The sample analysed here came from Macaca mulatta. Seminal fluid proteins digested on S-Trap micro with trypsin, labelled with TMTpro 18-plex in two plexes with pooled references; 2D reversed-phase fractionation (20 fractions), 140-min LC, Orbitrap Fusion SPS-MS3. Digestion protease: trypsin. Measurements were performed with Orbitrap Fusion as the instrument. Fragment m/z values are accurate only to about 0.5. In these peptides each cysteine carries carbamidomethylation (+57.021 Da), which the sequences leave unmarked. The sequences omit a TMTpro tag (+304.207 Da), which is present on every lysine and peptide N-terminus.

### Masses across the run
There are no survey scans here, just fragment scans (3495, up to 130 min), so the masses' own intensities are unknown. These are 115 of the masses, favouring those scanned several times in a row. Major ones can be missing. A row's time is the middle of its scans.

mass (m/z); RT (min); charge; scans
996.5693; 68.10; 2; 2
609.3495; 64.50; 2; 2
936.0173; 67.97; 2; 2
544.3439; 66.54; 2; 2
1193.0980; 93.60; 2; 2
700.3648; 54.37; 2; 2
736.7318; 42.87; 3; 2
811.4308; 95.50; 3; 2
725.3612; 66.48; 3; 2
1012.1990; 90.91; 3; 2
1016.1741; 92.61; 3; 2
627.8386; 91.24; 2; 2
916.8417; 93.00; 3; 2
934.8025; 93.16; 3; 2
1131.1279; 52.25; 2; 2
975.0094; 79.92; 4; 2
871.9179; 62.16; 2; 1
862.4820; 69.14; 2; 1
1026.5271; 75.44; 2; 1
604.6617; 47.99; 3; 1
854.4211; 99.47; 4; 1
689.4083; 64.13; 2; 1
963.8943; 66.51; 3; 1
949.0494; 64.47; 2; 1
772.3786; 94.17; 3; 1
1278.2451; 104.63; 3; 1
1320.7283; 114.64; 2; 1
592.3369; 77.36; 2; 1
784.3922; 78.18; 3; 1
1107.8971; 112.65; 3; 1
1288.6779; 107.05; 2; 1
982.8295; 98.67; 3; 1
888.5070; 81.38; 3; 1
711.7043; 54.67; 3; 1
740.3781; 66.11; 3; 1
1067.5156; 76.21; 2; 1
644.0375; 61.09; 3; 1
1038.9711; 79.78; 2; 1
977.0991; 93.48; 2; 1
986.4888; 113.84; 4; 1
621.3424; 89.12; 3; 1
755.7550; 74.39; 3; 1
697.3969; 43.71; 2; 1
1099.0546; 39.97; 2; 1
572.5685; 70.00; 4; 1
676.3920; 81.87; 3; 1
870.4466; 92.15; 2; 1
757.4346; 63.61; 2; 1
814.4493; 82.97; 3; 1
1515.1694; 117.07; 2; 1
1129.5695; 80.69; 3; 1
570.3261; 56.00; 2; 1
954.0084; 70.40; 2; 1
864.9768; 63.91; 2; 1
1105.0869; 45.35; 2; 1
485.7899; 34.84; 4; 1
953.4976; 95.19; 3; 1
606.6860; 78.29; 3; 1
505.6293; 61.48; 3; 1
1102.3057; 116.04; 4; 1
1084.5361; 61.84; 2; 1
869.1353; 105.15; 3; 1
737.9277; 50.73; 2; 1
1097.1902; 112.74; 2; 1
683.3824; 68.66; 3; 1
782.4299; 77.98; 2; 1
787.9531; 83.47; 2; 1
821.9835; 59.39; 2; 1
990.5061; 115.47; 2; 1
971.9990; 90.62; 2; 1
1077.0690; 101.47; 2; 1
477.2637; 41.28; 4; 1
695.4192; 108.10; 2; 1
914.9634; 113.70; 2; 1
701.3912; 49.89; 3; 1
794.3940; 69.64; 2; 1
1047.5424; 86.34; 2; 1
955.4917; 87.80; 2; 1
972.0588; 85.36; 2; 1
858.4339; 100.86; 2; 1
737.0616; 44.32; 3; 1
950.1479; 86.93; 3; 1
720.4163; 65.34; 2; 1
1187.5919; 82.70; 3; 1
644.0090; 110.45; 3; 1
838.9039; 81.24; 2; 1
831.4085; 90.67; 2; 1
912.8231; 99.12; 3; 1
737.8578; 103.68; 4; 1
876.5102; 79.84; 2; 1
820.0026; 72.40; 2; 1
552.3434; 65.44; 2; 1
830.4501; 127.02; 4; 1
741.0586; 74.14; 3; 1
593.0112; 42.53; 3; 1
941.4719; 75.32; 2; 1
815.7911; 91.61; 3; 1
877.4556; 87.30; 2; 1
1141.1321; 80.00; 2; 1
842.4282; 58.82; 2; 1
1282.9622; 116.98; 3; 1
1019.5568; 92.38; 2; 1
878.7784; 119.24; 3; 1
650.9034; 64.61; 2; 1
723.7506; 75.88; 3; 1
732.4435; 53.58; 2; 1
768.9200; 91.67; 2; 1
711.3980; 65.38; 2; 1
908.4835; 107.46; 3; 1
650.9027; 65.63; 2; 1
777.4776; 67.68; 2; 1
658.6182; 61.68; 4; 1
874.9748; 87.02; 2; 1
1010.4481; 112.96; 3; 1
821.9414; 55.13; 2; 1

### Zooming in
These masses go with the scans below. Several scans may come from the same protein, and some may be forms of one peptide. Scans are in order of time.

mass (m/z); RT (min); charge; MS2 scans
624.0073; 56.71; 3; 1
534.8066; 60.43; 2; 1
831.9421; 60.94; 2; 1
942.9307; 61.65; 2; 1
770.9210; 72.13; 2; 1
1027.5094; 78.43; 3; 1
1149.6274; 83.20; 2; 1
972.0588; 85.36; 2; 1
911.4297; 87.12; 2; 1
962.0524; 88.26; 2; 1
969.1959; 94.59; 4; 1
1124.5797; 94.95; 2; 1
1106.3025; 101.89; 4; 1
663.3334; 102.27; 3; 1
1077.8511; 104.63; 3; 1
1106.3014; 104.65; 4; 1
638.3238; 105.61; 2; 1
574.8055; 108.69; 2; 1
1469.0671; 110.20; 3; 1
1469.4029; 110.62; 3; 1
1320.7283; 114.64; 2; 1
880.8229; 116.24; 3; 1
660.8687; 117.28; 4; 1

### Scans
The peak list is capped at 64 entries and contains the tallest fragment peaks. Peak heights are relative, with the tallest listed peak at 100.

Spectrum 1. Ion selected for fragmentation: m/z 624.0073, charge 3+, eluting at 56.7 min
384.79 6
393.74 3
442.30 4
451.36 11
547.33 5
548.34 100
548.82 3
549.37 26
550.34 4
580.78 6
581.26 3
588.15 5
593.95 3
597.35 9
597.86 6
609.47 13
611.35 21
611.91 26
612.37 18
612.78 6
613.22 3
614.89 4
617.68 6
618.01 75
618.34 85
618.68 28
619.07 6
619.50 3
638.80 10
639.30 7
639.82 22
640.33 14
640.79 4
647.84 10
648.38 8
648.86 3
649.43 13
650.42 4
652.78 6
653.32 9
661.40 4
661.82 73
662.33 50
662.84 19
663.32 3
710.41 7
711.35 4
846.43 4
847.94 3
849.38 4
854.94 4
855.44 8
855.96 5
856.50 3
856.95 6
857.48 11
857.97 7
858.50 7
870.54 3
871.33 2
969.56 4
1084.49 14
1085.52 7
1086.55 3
Candidate: LYECVDHTPK - secure, 98%
Interpreted peaks: 548.34 [y2] | 649.43 [y3] | 580.78 [y7^2] | 581.26 [b2] | 870.54 [b4] | 969.56 [b5] | 1084.49 [b6] | 611.35 [b7^2] | 661.82 [b8^2] | 451.36 [y1 or y5^2] | 618.34 [precursor-H2O^3] | 650.42 [y3 13C] | 1085.52 [b6 13C]

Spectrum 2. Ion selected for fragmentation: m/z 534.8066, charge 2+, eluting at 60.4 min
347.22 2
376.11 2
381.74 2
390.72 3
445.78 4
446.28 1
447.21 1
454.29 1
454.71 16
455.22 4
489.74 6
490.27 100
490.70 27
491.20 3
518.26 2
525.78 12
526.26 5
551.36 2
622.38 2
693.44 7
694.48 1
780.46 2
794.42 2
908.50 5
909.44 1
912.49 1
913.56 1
Candidate: FVAASQAA - probable, 90%
Interpreted peaks: 551.36 [b2] | 622.38 [b3] | 693.44 [b4] | 780.46 [b5] | 908.50 [b6] | 525.78 [precursor-H2O^2] | 694.48 [b4 13C] | 909.44 [b6 13C]

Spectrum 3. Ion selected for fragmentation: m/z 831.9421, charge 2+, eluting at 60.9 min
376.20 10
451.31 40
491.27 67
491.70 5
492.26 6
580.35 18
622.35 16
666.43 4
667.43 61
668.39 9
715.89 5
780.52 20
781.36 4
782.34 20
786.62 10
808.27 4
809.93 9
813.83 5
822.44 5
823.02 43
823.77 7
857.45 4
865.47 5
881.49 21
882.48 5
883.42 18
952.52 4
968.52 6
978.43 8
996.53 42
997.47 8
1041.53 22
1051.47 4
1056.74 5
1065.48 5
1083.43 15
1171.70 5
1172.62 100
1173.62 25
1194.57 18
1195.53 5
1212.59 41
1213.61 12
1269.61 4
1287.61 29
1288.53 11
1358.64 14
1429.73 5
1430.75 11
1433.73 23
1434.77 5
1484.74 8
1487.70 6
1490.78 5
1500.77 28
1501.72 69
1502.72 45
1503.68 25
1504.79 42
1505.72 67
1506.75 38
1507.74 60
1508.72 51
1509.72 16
Candidate: ADMCTLSEK - secure, 99%
Interpreted peaks: 451.31 [y1] | 580.35 [y2] | 667.43 [y3] | 780.52 [y4] | 881.49 [y5] | 1041.53 [y6] | 1172.62 [y7] | 1287.61 [y8] | 376.20 [b1] | 491.27 [b2] | 622.35 [b3] | 782.34 [b4] | 883.42 [b5] | 996.53 [b6] | 1083.43 [b7] | 1212.59 [b8] | 1269.61 [y8-H2O] | 865.47 [b5-H2O] | 978.43 [b6-H2O] | 1065.48 [b7-H2O] | 1194.57 [b8-H2O] | 968.52 [a6] | 823.02 [precursor-H2O^2] | 668.39 [y3 13C] | 781.36 [y4 13C] | 882.48 [y5 13C] | 997.47 [b6 13C] | 1173.62 [y7 13C] | 1213.61 [b8 13C] | 1288.53 [y8 13C]

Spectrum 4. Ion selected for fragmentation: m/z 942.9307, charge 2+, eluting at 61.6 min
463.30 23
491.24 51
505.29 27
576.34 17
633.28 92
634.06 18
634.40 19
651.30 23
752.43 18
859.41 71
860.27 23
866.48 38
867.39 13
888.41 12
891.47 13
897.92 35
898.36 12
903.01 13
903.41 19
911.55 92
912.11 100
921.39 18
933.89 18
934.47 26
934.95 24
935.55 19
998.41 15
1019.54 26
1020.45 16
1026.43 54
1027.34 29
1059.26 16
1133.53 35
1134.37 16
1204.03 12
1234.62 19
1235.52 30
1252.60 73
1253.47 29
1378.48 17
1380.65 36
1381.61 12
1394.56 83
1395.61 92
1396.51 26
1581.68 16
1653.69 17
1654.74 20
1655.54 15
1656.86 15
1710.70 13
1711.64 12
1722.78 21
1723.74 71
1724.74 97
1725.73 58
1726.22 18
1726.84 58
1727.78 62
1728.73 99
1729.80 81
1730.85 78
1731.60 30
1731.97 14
Candidate: WCTNCPEGACIGR - secure, 99%
Interpreted peaks: 505.29 [y4] | 576.34 [y5] | 633.28 [y6] | 859.41 [y8] | 1019.54 [y9] | 1133.53 [y10] | 1234.62 [y11] | 1394.56 [y12] | 491.24 [b1] | 651.30 [b2] | 752.43 [b3] | 866.48 [b4] | 1026.43 [b5] | 1252.60 [b7] | 1380.65 [b9] | 1653.69 [b11] | 1710.70 [b12] | 1235.52 [b7-NH3] | 463.30 [a1] | 998.41 [a5] | 933.89 [precursor-H2O^2] | 860.27 [y8 13C] | 867.39 [b4 13C] | 1020.45 [y9 13C] | 1027.34 [b5 13C] | 1134.37 [y10 13C] | 1253.47 [b7 13C] | 1381.61 [b9 13C] | 1654.74 [b11 13C] | 1711.64 [b12 13C]

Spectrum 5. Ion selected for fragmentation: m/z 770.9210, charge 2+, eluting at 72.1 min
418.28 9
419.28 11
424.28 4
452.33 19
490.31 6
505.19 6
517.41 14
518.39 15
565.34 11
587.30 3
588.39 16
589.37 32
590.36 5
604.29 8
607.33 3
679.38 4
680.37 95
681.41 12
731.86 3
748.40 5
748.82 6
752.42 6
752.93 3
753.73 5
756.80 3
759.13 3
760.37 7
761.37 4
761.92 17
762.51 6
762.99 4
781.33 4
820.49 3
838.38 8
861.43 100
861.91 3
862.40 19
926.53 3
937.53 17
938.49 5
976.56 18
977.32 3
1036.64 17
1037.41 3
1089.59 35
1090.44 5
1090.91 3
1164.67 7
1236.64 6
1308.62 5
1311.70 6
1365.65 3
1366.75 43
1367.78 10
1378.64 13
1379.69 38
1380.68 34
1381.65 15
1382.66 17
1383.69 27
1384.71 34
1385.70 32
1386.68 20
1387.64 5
Candidate: FLDTGVVQSDR - secure, 99%
Interpreted peaks: 505.19 [y4] | 604.29 [y5] | 760.37 [y7] | 861.43 [y8] | 976.56 [y9] | 1089.59 [y10] | 452.33 [b1] | 565.34 [b2] | 680.37 [b3] | 781.33 [b4] | 838.38 [b5] | 937.53 [b6] | 1036.64 [b7] | 1164.67 [b8] | 1366.75 [b10] | 587.30 [y5-NH3] | 820.49 [b5-H2O] | 424.28 [a1] | 761.92 [precursor-H2O^2] | 681.41 [b3 13C] | 761.37 [y7 13C] | 938.49 [b6 13C] | 1090.44 [y10 13C] | 1367.78 [b10 13C]

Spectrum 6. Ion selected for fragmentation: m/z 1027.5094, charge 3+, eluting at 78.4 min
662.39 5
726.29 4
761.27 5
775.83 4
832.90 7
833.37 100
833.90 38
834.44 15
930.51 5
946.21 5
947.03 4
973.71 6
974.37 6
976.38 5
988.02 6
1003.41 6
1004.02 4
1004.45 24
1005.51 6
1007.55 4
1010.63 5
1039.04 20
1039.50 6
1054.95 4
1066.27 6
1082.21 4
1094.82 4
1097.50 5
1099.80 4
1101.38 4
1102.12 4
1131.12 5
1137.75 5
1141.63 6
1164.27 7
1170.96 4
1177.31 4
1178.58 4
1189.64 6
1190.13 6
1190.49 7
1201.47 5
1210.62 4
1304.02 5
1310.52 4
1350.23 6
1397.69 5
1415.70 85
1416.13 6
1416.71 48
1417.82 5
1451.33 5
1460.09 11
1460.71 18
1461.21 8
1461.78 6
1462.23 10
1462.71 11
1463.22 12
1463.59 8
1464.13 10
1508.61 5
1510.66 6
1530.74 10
Candidate: CNFYDNKDPECVTNLQEVAR - probable, 90%
Interpreted peaks: 930.51 [y8] | 1189.64 [y10] | 1415.70 [y12] | 1530.74 [y13] | 1039.04 [y15^2] | 726.29 [b3] | 1004.45 [b5] | 833.37 [b8^2] | 1397.69 [y12-H2O] | 1005.51 [b5 13C]

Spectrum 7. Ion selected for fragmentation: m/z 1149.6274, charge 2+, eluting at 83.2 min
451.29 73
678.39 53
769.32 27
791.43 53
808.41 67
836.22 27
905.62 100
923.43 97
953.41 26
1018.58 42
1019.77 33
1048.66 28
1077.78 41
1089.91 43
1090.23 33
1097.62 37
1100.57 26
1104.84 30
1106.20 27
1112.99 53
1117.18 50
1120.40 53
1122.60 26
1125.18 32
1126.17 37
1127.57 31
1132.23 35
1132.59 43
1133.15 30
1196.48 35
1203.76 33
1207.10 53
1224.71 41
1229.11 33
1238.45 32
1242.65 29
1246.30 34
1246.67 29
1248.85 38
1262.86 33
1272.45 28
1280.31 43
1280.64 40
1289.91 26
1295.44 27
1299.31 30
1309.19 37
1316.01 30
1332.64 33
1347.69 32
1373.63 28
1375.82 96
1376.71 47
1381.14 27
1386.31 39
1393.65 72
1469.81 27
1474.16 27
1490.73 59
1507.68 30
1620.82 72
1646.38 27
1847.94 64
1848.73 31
Candidate: SSLTDDNNEINLNIK - secure, 99%
Interpreted peaks: 678.39 [y3] | 791.43 [y4] | 905.62 [y5] | 1018.58 [y6] | 1375.82 [y9] | 1490.73 [y10] | 808.41 [b5] | 923.43 [b6] | 1280.64 [b9] | 1393.65 [b10] | 1507.68 [b11] | 1620.82 [b12] | 1847.94 [b14] | 451.29 [y1 or a2] | 1019.77 [y6 13C] | 1376.71 [y9 13C]

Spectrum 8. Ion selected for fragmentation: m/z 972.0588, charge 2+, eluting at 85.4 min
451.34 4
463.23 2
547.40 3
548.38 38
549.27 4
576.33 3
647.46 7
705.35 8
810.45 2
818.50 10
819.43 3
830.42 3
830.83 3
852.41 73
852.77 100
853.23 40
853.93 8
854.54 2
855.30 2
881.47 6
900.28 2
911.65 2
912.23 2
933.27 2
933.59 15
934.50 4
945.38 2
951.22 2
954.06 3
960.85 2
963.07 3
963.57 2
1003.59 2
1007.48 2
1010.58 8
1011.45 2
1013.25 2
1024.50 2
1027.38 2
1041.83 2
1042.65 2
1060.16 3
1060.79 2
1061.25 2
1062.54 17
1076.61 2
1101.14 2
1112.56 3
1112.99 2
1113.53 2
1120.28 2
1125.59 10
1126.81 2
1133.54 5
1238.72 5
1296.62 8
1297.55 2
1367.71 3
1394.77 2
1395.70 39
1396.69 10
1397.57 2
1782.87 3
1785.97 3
Candidate: SALELDEAYVPK - secure, 99%
Interpreted peaks: 451.34 [y1] | 647.46 [y3] | 810.45 [y4] | 881.47 [y5] | 1010.58 [y6] | 1125.59 [y7] | 1238.72 [y8] | 463.23 [b2] | 576.33 [b3] | 705.35 [b4] | 818.50 [b5] | 933.59 [b6] | 1062.54 [b7] | 1133.54 [b8] | 1296.62 [b9] | 1395.70 [b10] | 548.38 [y2 or a3] | 963.07 [precursor-H2O^2] | 819.43 [b5 13C] | 934.50 [b6 13C] | 1011.45 [y6 13C] | 1297.55 [b9 13C] | 1396.69 [b10 13C]

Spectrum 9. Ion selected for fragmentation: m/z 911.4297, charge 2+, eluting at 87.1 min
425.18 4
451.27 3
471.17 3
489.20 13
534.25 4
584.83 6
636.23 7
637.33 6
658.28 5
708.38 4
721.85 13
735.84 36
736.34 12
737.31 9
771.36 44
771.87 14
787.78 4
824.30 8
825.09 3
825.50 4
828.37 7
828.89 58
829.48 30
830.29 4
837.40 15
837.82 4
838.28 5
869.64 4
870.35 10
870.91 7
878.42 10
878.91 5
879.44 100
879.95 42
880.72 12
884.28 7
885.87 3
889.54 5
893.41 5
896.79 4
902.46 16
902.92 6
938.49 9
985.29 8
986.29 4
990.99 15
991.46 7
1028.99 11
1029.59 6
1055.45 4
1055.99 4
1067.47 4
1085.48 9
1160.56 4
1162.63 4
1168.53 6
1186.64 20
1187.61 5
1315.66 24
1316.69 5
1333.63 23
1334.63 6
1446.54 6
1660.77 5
Candidate: AFNAETFTFHADM(ox) - secure, 99%
Interpreted peaks: 489.20 [y4] | 636.23 [y5] | 737.31 [y6] | 884.28 [y7] | 985.29 [y8] | 1446.54 [y12] | 637.33 [b3] | 708.38 [b4] | 837.40 [b5] | 938.49 [b6] | 1085.48 [b7] | 1186.64 [b8] | 1333.63 [b9] | 735.84 [b10^2] | 771.36 [b11^2] | 828.89 [b12^2] | 471.17 [y4-H2O] | 1067.47 [b7-H2O] | 1168.53 [b8-H2O] | 1315.66 [b9-H2O] | 902.46 [precursor-H2O^2] | 986.29 [y8 13C] | 1187.61 [b8 13C] | 1334.63 [b9 13C]

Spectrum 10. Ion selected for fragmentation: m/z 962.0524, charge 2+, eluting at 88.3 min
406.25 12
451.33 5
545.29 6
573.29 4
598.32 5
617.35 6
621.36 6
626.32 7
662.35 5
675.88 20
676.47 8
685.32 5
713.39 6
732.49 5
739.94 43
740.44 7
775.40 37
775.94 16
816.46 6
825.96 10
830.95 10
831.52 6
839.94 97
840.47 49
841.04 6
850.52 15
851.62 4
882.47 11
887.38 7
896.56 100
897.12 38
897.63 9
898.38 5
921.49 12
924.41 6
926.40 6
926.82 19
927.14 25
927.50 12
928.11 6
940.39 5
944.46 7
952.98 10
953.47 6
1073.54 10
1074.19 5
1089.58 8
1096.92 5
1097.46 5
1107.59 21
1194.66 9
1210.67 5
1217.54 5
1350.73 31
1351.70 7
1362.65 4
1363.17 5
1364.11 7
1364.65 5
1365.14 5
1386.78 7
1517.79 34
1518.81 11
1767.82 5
Candidate: TPPLHASVSGVQAELL - secure, 99%
Interpreted peaks: 573.29 [y5] | 816.46 [y8] | 1073.54 [y11] | 1210.67 [y12] | 662.35 [y13^2] | 1517.79 [y15] | 406.25 [b1] | 713.39 [b4] | 850.52 [b5] | 921.49 [b6] | 1107.59 [b8] | 1194.66 [b9] | 626.32 [b10^2] | 1350.73 [b11] | 675.88 [b11^2] | 739.94 [b12^2] | 775.40 [b13^2] | 839.94 [b14^2] | 896.56 [b15^2] | 1089.58 [b8-H2O] | 830.95 [b14-H2O^2] | 685.32 [a4] | 952.98 [precursor-H2O^2] | 851.62 [b5 13C] | 1351.70 [b11 13C] | 1518.81 [y15 13C]

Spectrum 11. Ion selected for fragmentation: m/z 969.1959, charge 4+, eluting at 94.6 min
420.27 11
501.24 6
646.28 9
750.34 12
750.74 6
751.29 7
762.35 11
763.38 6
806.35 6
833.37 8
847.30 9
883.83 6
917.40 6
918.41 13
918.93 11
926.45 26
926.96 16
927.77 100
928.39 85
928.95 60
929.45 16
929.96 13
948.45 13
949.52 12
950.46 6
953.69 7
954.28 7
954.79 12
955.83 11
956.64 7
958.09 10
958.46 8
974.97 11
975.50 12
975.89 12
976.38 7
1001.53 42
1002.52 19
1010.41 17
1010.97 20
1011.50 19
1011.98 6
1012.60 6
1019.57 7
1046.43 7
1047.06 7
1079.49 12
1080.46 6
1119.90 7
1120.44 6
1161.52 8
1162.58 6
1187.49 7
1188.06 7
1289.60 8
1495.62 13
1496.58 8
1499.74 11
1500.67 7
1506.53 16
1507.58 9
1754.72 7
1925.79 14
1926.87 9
Candidate: DPECSWCQGACQAAPPPGTPLGACPAASCLGLGR - probable, 90%
Interpreted peaks: 762.35 [y7] | 833.37 [y8] | 1001.53 [y10] | 501.24 [y10^2] | 1161.52 [y11] | 1289.60 [y13] | 1499.74 [y15] | 750.34 [y15^2] | 926.45 [y19^2] | 974.97 [y20^2] | 1010.97 [y21^2] | 420.27 [b1] | 646.28 [b3] | 806.35 [b4] | 1079.49 [b6] | 1495.62 [b10] | 927.77 [b13^2] | 1925.79 [b14] | 1188.06 [b19^2] | 917.40 [y19-H2O^2] | 763.38 [y7 13C] | 1002.52 [y10 13C] | 1080.46 [b6 13C] | 1162.58 [y11 13C] | 1496.58 [b10 13C] | 1500.67 [y15 13C] | 1926.87 [b14 13C]

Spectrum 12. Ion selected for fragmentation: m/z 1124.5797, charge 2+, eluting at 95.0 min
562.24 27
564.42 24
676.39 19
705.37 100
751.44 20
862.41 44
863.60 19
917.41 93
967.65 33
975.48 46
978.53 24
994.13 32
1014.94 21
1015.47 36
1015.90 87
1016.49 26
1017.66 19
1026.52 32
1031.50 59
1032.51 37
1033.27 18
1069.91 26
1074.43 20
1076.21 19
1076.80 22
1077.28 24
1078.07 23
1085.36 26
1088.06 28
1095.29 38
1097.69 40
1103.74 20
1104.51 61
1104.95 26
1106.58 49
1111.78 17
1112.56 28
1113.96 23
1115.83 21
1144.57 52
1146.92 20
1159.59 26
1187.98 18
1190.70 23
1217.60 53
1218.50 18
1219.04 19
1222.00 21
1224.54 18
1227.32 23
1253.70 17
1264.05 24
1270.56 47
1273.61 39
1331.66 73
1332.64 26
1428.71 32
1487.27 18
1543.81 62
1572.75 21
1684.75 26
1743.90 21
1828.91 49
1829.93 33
Candidate: DAANWLEINPDTGAISTR - secure, 99%
Interpreted peaks: 705.37 [y7] | 917.41 [y9] | 1031.50 [y10] | 1144.57 [y11] | 1273.61 [y12] | 1572.75 [y14] | 1828.91 [y17] | 562.24 [b3] | 676.39 [b4] | 862.41 [b5] | 975.48 [b6] | 1104.51 [b7] | 1217.60 [b8] | 1331.66 [b9] | 1428.71 [b10] | 1543.81 [b11] | 1684.75 [b13-NH3] | 1115.83 [precursor-H2O^2] | 863.60 [b5 13C] | 1032.51 [y10 13C] | 1218.50 [b8 13C] | 1332.64 [b9 13C] | 1829.93 [y17 13C]

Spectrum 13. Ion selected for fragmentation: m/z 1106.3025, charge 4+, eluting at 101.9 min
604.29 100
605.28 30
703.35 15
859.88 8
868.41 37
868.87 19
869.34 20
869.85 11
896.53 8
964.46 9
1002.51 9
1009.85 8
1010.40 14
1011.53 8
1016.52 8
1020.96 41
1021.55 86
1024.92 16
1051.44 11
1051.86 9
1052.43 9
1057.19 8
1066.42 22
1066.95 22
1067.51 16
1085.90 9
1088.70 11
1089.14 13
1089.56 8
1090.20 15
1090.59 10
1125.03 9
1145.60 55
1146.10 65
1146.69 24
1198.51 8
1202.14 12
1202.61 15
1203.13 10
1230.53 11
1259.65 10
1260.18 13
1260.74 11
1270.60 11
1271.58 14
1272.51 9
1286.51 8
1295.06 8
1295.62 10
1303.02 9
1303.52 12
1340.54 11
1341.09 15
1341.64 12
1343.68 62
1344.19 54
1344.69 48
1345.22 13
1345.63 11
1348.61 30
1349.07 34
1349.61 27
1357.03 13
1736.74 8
Candidate: SHCLAEVEN(deam)DEM(ox)PADLPSLAADYVESKDVCK - probable, 85%; else something else - outside chance, 15%
Interpreted peaks: 868.41 [y9^2] | 1146.10 [y15^2] | 1202.14 [y16^2] | 1259.65 [y17^2] | 1295.62 [y18^2] | 1343.68 [y19^2] | 896.53 [y19^3] | 1002.51 [b6] | 1230.53 [b8] | 1736.74 [b12] | 1010.40 [b15^2] | 1066.95 [b16^2] | 1271.58 [b29^3] | 1286.51 [b21^2 or y18-H2O^2]

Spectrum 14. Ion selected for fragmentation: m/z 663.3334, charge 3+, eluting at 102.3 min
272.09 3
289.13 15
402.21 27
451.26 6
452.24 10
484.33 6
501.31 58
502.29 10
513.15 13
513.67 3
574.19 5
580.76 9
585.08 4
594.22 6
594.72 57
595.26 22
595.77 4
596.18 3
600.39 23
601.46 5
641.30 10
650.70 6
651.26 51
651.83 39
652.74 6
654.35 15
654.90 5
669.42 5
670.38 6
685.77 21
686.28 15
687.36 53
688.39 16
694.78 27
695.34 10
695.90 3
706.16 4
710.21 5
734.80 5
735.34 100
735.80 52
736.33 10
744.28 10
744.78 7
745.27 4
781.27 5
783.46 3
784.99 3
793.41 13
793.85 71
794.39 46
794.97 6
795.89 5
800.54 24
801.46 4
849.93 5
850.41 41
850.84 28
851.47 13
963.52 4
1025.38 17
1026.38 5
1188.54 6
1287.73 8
Candidate: no peptide assigned

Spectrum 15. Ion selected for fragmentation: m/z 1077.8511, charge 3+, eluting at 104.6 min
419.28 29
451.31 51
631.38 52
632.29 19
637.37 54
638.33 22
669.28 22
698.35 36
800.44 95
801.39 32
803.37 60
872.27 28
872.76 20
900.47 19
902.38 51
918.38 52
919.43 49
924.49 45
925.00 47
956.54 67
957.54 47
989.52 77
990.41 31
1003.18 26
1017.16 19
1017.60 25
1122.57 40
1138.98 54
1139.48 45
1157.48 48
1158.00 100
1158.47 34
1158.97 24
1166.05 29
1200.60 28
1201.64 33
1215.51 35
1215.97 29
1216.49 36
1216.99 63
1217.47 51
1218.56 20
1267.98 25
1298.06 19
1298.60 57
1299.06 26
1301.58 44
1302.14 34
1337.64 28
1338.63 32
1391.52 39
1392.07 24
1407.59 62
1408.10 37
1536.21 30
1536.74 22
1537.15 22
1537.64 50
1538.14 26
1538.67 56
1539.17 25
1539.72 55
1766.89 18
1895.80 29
Candidate: NPDGDVSPWCYVAEHEDGVYWK - secure, 99%
Interpreted peaks: 451.31 [y1] | 637.37 [y2] | 800.44 [y3] | 956.54 [y5] | 1200.60 [y7] | 1337.64 [y8] | 669.28 [y8^2] | 1537.64 [y10] | 900.47 [y12^2] | 1215.51 [y17^2] | 1301.58 [y19^2] | 1407.59 [y21^2] | 419.28 [b1] | 631.38 [b3] | 803.37 [b5] | 902.38 [b6] | 989.52 [b7] | 1138.98 [b17^2] | 1216.99 [b19^2] | 1298.06 [b20^2] | 1391.52 [b21^2] | 1158.00 [b18-H2O^2] | 632.29 [b3 13C] | 638.33 [y2 13C] | 801.39 [y3 13C] | 957.54 [y5 13C] | 990.41 [b7 13C]

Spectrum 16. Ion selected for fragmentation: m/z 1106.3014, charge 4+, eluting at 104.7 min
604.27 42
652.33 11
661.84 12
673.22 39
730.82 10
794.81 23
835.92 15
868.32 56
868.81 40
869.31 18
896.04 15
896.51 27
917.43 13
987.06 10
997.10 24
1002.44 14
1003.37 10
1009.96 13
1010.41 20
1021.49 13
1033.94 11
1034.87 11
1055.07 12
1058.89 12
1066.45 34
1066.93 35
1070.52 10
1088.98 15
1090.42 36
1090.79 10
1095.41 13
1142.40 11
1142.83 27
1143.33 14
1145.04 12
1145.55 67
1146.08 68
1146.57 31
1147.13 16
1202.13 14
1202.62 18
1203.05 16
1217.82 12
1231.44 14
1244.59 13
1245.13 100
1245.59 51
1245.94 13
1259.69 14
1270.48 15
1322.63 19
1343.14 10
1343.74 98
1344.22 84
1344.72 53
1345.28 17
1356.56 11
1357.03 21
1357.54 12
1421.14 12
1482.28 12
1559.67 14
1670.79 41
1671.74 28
The same precursor as scan 13, but 3 min later. The peaks in common include that scan's b6, b15^2, b16^2, y15^2, y16^2, y17^2 and y19^2.
Candidate: SHCLAEVEN(deam)DEM(ox)PADLPSLAADYVESKDVCK - favoured, 70%; else something else - outside chance, 30%
Interpreted peaks: 997.10 [y12^2] | 1146.08 [y15^2] | 1202.13 [y16^2] | 1259.69 [y17^2] | 1343.74 [y19^2] | 1245.59 [y28^3] | 1002.44 [b6] | 730.82 [b10^2] | 917.43 [b13^2] | 1010.41 [b15^2] | 1066.93 [b16^2] | 673.22 [b9^2 or y6^2] | 868.81 [b12^2 or y9^2] | 1003.37 [b6 13C]

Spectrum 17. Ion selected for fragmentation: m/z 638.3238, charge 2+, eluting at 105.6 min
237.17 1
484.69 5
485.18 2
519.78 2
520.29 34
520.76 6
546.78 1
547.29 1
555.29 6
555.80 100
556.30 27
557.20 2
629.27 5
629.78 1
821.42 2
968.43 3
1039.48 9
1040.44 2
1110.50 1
Candidate: GVMDNFAAF - probable, 90%
Interpreted peaks: 237.17 [y2] | 821.42 [b5] | 968.43 [b6] | 1039.48 [b7] | 1110.50 [b8] | 629.27 [precursor-H2O^2] | 1040.44 [b7 13C]

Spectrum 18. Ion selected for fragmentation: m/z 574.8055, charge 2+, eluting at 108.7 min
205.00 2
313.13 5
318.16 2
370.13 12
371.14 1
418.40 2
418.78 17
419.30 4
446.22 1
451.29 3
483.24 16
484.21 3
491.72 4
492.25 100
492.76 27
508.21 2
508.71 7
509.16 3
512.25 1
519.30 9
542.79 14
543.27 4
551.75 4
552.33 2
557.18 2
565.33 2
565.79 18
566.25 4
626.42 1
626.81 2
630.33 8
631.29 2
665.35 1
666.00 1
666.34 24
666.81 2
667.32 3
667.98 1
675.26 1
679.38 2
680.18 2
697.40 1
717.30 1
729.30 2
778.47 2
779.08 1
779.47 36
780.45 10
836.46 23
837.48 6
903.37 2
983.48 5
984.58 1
Candidate: DVFLGM(ox)F - secure, 99%
Interpreted peaks: 313.13 [y2] | 370.13 [y3] | 483.24 [y4] | 630.33 [y5] | 519.30 [b2] | 666.34 [b3] | 779.47 [b4] | 836.46 [b5] | 983.48 [b6] | 565.79 [precursor-H2O^2] | 371.14 [y3 13C] | 484.21 [y4 13C] | 631.29 [y5 13C] | 780.45 [b4 13C] | 837.48 [b5 13C] | 984.58 [b6 13C]

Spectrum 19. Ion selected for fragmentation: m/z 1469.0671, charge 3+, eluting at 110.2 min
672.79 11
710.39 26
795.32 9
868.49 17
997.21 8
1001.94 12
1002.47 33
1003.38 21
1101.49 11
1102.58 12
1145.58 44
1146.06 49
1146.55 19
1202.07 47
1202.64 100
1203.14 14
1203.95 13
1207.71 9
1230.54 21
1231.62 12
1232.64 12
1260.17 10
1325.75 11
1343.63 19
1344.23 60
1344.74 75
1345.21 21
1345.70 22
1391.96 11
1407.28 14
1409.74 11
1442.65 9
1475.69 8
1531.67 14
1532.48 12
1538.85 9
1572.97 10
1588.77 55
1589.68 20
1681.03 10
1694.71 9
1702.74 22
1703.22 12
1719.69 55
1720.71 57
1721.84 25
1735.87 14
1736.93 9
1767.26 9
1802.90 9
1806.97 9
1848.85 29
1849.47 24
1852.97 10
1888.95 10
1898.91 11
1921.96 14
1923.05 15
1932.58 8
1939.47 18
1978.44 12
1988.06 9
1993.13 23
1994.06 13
Relative to scan 13, the neutral mass is about 17.00 Da lighter. Shared peaks include that scan's b6, b8, y9^2, y15^2 and y19^2. Shifted by that mass, divided by the ion's charge: scan 13's b12 to 1719.69, b15^2 to 1001.94.
Candidate: SHCLAEVENDEMPADLPSLAADYVESKDVCK - secure, 99%
Interpreted peaks: 710.39 [y3] | 1344.74 [y6] | 1572.97 [y8] | 1735.87 [y9] | 868.49 [y9^2] | 1921.96 [y11] | 1993.13 [y12] | 997.21 [y12^2] | 1146.06 [y15^2] | 1202.64 [y16^2] | 1343.63 [y19^2] | 1102.58 [y24^3] | 1767.26 [y26^2] | 1002.47 [b6] | 1101.49 [b7] | 1230.54 [b8] | 1719.69 [b12] | 1001.94 [b15^2] | 1848.85 [b28^2] | 1442.65 [b10-NH3] | 1888.95 [b29-H2O^2] | 672.79 [b9^2 or y6^2] | 1531.67 [b25^2 or y22^2] | 1588.77 [b11 or y23^2] | 1702.74 [b12-NH3 or y25^2] | 1003.38 [b6 13C] | 1231.62 [b8 13C] | 1720.71 [b12 13C] | 1736.93 [y9 13C] | 1923.05 [y11 13C] | 1994.06 [y12 13C]

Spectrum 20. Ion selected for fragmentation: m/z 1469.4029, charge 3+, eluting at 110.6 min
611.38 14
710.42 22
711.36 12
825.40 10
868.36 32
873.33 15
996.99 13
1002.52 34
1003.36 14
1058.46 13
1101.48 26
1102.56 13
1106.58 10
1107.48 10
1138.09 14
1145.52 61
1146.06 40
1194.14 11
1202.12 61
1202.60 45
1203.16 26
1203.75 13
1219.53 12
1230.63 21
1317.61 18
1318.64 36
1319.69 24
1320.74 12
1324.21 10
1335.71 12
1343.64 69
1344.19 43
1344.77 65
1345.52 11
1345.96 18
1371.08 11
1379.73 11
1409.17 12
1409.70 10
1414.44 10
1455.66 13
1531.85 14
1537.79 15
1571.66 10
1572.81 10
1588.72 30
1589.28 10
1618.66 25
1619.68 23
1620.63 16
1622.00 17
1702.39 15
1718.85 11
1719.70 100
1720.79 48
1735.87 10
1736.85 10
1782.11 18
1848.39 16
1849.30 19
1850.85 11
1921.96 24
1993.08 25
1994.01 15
Candidate: SHCLAEVENDEMPADLPSLAADYVESKDVCK at M+1 - probable, 85%; else something else - outside chance, 15%
Interpreted peaks: 611.38 [y2] | 710.42 [y3] | 825.40 [y4] | 1344.77 [y6] | 1735.87 [y9] | 868.36 [y9^2] | 1850.85 [y10] | 1921.96 [y11] | 1993.08 [y12] | 996.99 [y12^2] | 1145.52 [y15^2] | 1202.12 [y16^2] | 1343.64 [y19^2] | 1409.17 [y20^2] | 1702.39 [y25^2] | 873.33 [b5] | 1002.52 [b6] | 1101.48 [b7] | 1230.63 [b8] | 1588.72 [b11] | 1719.70 [b12] | 1058.46 [b16^2] | 1107.48 [b17^2] | 1335.71 [b22^2] | 1848.39 [b28^2] | 1571.66 [b11-NH3] | 1782.11 [b27-H2O^2] | 711.36 [y3 13C] | 1003.36 [b6 13C] | 1102.56 [b7 13C] | 1720.79 [b12 13C] | 1736.85 [y9 13C] | 1994.01 [y12 13C]

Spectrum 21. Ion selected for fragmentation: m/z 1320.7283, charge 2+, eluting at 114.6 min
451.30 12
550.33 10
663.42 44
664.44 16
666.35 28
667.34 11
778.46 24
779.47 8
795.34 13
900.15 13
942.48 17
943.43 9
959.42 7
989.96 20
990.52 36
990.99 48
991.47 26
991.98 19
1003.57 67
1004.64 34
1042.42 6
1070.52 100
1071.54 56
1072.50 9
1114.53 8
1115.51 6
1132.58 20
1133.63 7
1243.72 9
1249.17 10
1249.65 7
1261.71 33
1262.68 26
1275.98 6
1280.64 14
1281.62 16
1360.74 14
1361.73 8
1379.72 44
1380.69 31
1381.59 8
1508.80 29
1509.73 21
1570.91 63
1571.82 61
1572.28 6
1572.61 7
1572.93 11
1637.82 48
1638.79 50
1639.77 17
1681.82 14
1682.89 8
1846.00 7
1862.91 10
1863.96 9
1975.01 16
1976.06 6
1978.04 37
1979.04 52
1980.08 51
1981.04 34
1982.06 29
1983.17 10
Candidate: VFDEFQPLVEEPQN(deam)LVK - secure, 98%
Interpreted peaks: 451.30 [y1] | 550.33 [y2] | 663.42 [y3] | 778.46 [y4] | 1003.57 [y6] | 1132.58 [y7] | 1261.71 [y8] | 1360.74 [y9] | 1570.91 [y11] | 1846.00 [y13] | 1975.01 [y14] | 666.35 [b3] | 795.34 [b4] | 942.48 [b5] | 1070.52 [b6] | 1280.64 [b8] | 1379.72 [b9] | 1508.80 [b10] | 1637.82 [b11] | 1862.91 [b13] | 1978.04 [b14] | 1114.53 [y7-H2O] | 1243.72 [y8-H2O] | 1681.82 [y12-NH3] | 1042.42 [a6] | 664.44 [y3 13C] | 667.34 [b3 13C] | 779.47 [y4 13C] | 943.43 [b5 13C] | 1004.64 [y6 13C] | 1071.54 [b6 13C] | 1133.63 [y7 13C] | 1380.69 [b9 13C] | 1509.73 [b10 13C] | 1571.82 [y11 13C] | 1638.79 [b11 13C] | 1682.89 [y12-NH3 13C] | 1863.96 [b13 13C] | 1976.06 [y14 13C] | 1979.04 [b14 13C]

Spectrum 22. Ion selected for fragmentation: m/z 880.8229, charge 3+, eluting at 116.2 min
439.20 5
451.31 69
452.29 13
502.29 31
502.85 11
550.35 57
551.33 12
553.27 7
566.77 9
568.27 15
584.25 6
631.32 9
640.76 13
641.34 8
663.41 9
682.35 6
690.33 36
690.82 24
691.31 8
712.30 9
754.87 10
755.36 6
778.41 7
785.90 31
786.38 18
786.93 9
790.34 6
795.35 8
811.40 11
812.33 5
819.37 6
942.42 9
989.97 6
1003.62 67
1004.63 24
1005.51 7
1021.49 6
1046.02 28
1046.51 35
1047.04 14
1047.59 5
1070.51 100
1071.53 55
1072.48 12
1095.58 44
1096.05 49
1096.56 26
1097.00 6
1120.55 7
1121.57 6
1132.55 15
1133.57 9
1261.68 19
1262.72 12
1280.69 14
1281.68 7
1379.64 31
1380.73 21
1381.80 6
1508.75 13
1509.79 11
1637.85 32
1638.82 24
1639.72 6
The same neutral mass as scan 21, in a different charge state, but 2 min later. Recurring here: that scan's b11, y1, y2, y3, y4, y6, y7 and y8.
Candidate: VFDEFQPLVEEPQN(deam)LVK - probable, 90%; else VFDEFQPLVEEPQ(deam)NLVK - outside chance, 5%
Interpreted peaks for the first candidate: 451.31 [y1] | 550.35 [y2] | 663.41 [y3] | 778.41 [y4] | 1003.62 [y6] | 502.29 [y6^2] | 1132.55 [y7] | 566.77 [y7^2] | 1261.68 [y8] | 631.32 [y8^2] | 785.90 [y11^2] | 795.35 [b4] | 942.42 [b5] | 1070.51 [b6] | 584.25 [b7^2] | 1280.69 [b8] | 640.76 [b8^2] | 1379.64 [b9] | 690.33 [b9^2] | 1508.75 [b10] | 754.87 [b10^2] | 1637.85 [b11] | 819.37 [b11^2] | 989.97 [b14^2] | 1046.51 [b15^2] | 1096.05 [b16^2] | 452.29 [y1 13C] | 1004.63 [y6 13C] | 1071.53 [b6 13C] | 1133.57 [y7 13C] | 1262.72 [y8 13C] | 1281.68 [b8 13C] | 1380.73 [b9 13C] | 1509.79 [b10 13C] | 1638.82 [b11 13C]

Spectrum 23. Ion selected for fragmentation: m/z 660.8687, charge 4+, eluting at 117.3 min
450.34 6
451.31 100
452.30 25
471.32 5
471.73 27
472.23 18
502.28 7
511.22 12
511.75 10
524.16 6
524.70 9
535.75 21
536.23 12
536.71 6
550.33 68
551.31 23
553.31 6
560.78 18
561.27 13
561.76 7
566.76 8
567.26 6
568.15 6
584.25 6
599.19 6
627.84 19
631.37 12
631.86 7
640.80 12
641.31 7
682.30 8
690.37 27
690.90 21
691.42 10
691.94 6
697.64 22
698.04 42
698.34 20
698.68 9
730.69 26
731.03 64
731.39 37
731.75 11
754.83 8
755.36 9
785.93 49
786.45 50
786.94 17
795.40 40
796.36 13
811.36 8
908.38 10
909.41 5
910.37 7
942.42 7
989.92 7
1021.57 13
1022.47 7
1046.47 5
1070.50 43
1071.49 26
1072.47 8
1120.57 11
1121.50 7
Same neutral mass as scan 22, in a different charge state. The peaks in common include that scan's b8^2, b9^2, b10^2, y1, y2, y6^2, y7^2 and y8^2.
Candidate: VFDEFQPLVEEPQN(deam)LVK - uncertain, 50%; else VFDEFQPLVEEPQ(deam)NLVK - uncertain, 45%
Interpreted peaks for the first candidate: 451.31 [y1] | 550.33 [y2] | 502.28 [y6^2] | 566.76 [y7^2] | 631.37 [y8^2] | 786.45 [y11^2] | 795.40 [b4] | 942.42 [b5] | 1070.50 [b6] | 640.80 [b8^2] | 690.37 [b9^2] | 755.36 [b10^2] | 452.30 [y1 13C] | 796.36 [b4 13C] | 1071.49 [b6 13C]

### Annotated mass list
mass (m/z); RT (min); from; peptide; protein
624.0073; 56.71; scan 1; LYECVDHTPK; GSTO1
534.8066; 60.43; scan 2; FVAASQAA; ALB
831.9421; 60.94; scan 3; ADMCTLSEK; ALB
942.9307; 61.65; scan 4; WCTNCPEGACIGR; MEGF8
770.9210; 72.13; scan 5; FLDTGVVQSDR; MEGF8
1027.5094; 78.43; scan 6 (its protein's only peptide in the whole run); CNFYDNKDPECVTNLQEVAR; CTSA (rests on one peptide)
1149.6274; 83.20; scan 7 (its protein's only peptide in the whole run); SSLTDDNNEINLNIK; STK33 (rests on one peptide)
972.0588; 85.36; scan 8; SALELDEAYVPK; ALB
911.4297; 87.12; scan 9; AFNAETFTFHADM(ox); ALB
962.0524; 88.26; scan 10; TPPLHASVSGVQAELL; CDH1
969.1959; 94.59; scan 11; DPECSWCQGACQAAPPPGTPLGACPAASCLGLGR; MEGF8
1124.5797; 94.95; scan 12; DAANWLEINPDTGAISTR; CDH1
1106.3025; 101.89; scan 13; SHCLAEVEN(deam)DEM(ox)PADLPSLAADYVESKDVCK; ALB
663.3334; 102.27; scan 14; not assigned; -
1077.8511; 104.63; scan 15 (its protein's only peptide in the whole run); NPDGDVSPWCYVAEHEDGVYWK; KREMEN1 (rests on one peptide)
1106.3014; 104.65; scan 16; SHCLAEVEN(deam)DEM(ox)PADLPSLAADYVESKDVCK (uncertain); ALB, if the peptide is right
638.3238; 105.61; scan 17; GVMDNFAAF; ALB
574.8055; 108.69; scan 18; DVFLGM(ox)F; ALB
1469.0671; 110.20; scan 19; SHCLAEVENDEMPADLPSLAADYVESKDVCK; ALB
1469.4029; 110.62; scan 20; SHCLAEVENDEMPADLPSLAADYVESKDVCK at M+1; ALB
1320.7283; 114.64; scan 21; VFDEFQPLVEEPQN(deam)LVK; ALB
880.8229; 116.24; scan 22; VFDEFQPLVEEPQN(deam)LVK (site uncertain); ALB
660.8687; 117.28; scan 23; VFDEFQPLVEEPQN(deam)LVK (site uncertain); ALB

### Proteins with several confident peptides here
- Scans 2, 3, 8, 9, 13, 17, 18, 19, 20, 21, 22 and 23: 8 peptides of Albumin (ALB, Q28522). These scans cover residues 303-333, 340-346, 389-405, 505-535, 562-570 and 591-598 of its 600 residues. Scan 16 may belong here too.
- Scans 4, 5 and 11: 3 peptides of Multiple epidermal growth factor-like domains protein 8 (MEGF8, A0A1D5Q5S1). These scans cover residues 574-607, 1350-1360 and 1900-1912 of its 2789 residues.
- Scans 10 and 12: 2 peptides of Cadherin-1 (CDH1, F7H4U0). These scans cover residues 125-140 and 528-545 of its 882 residues.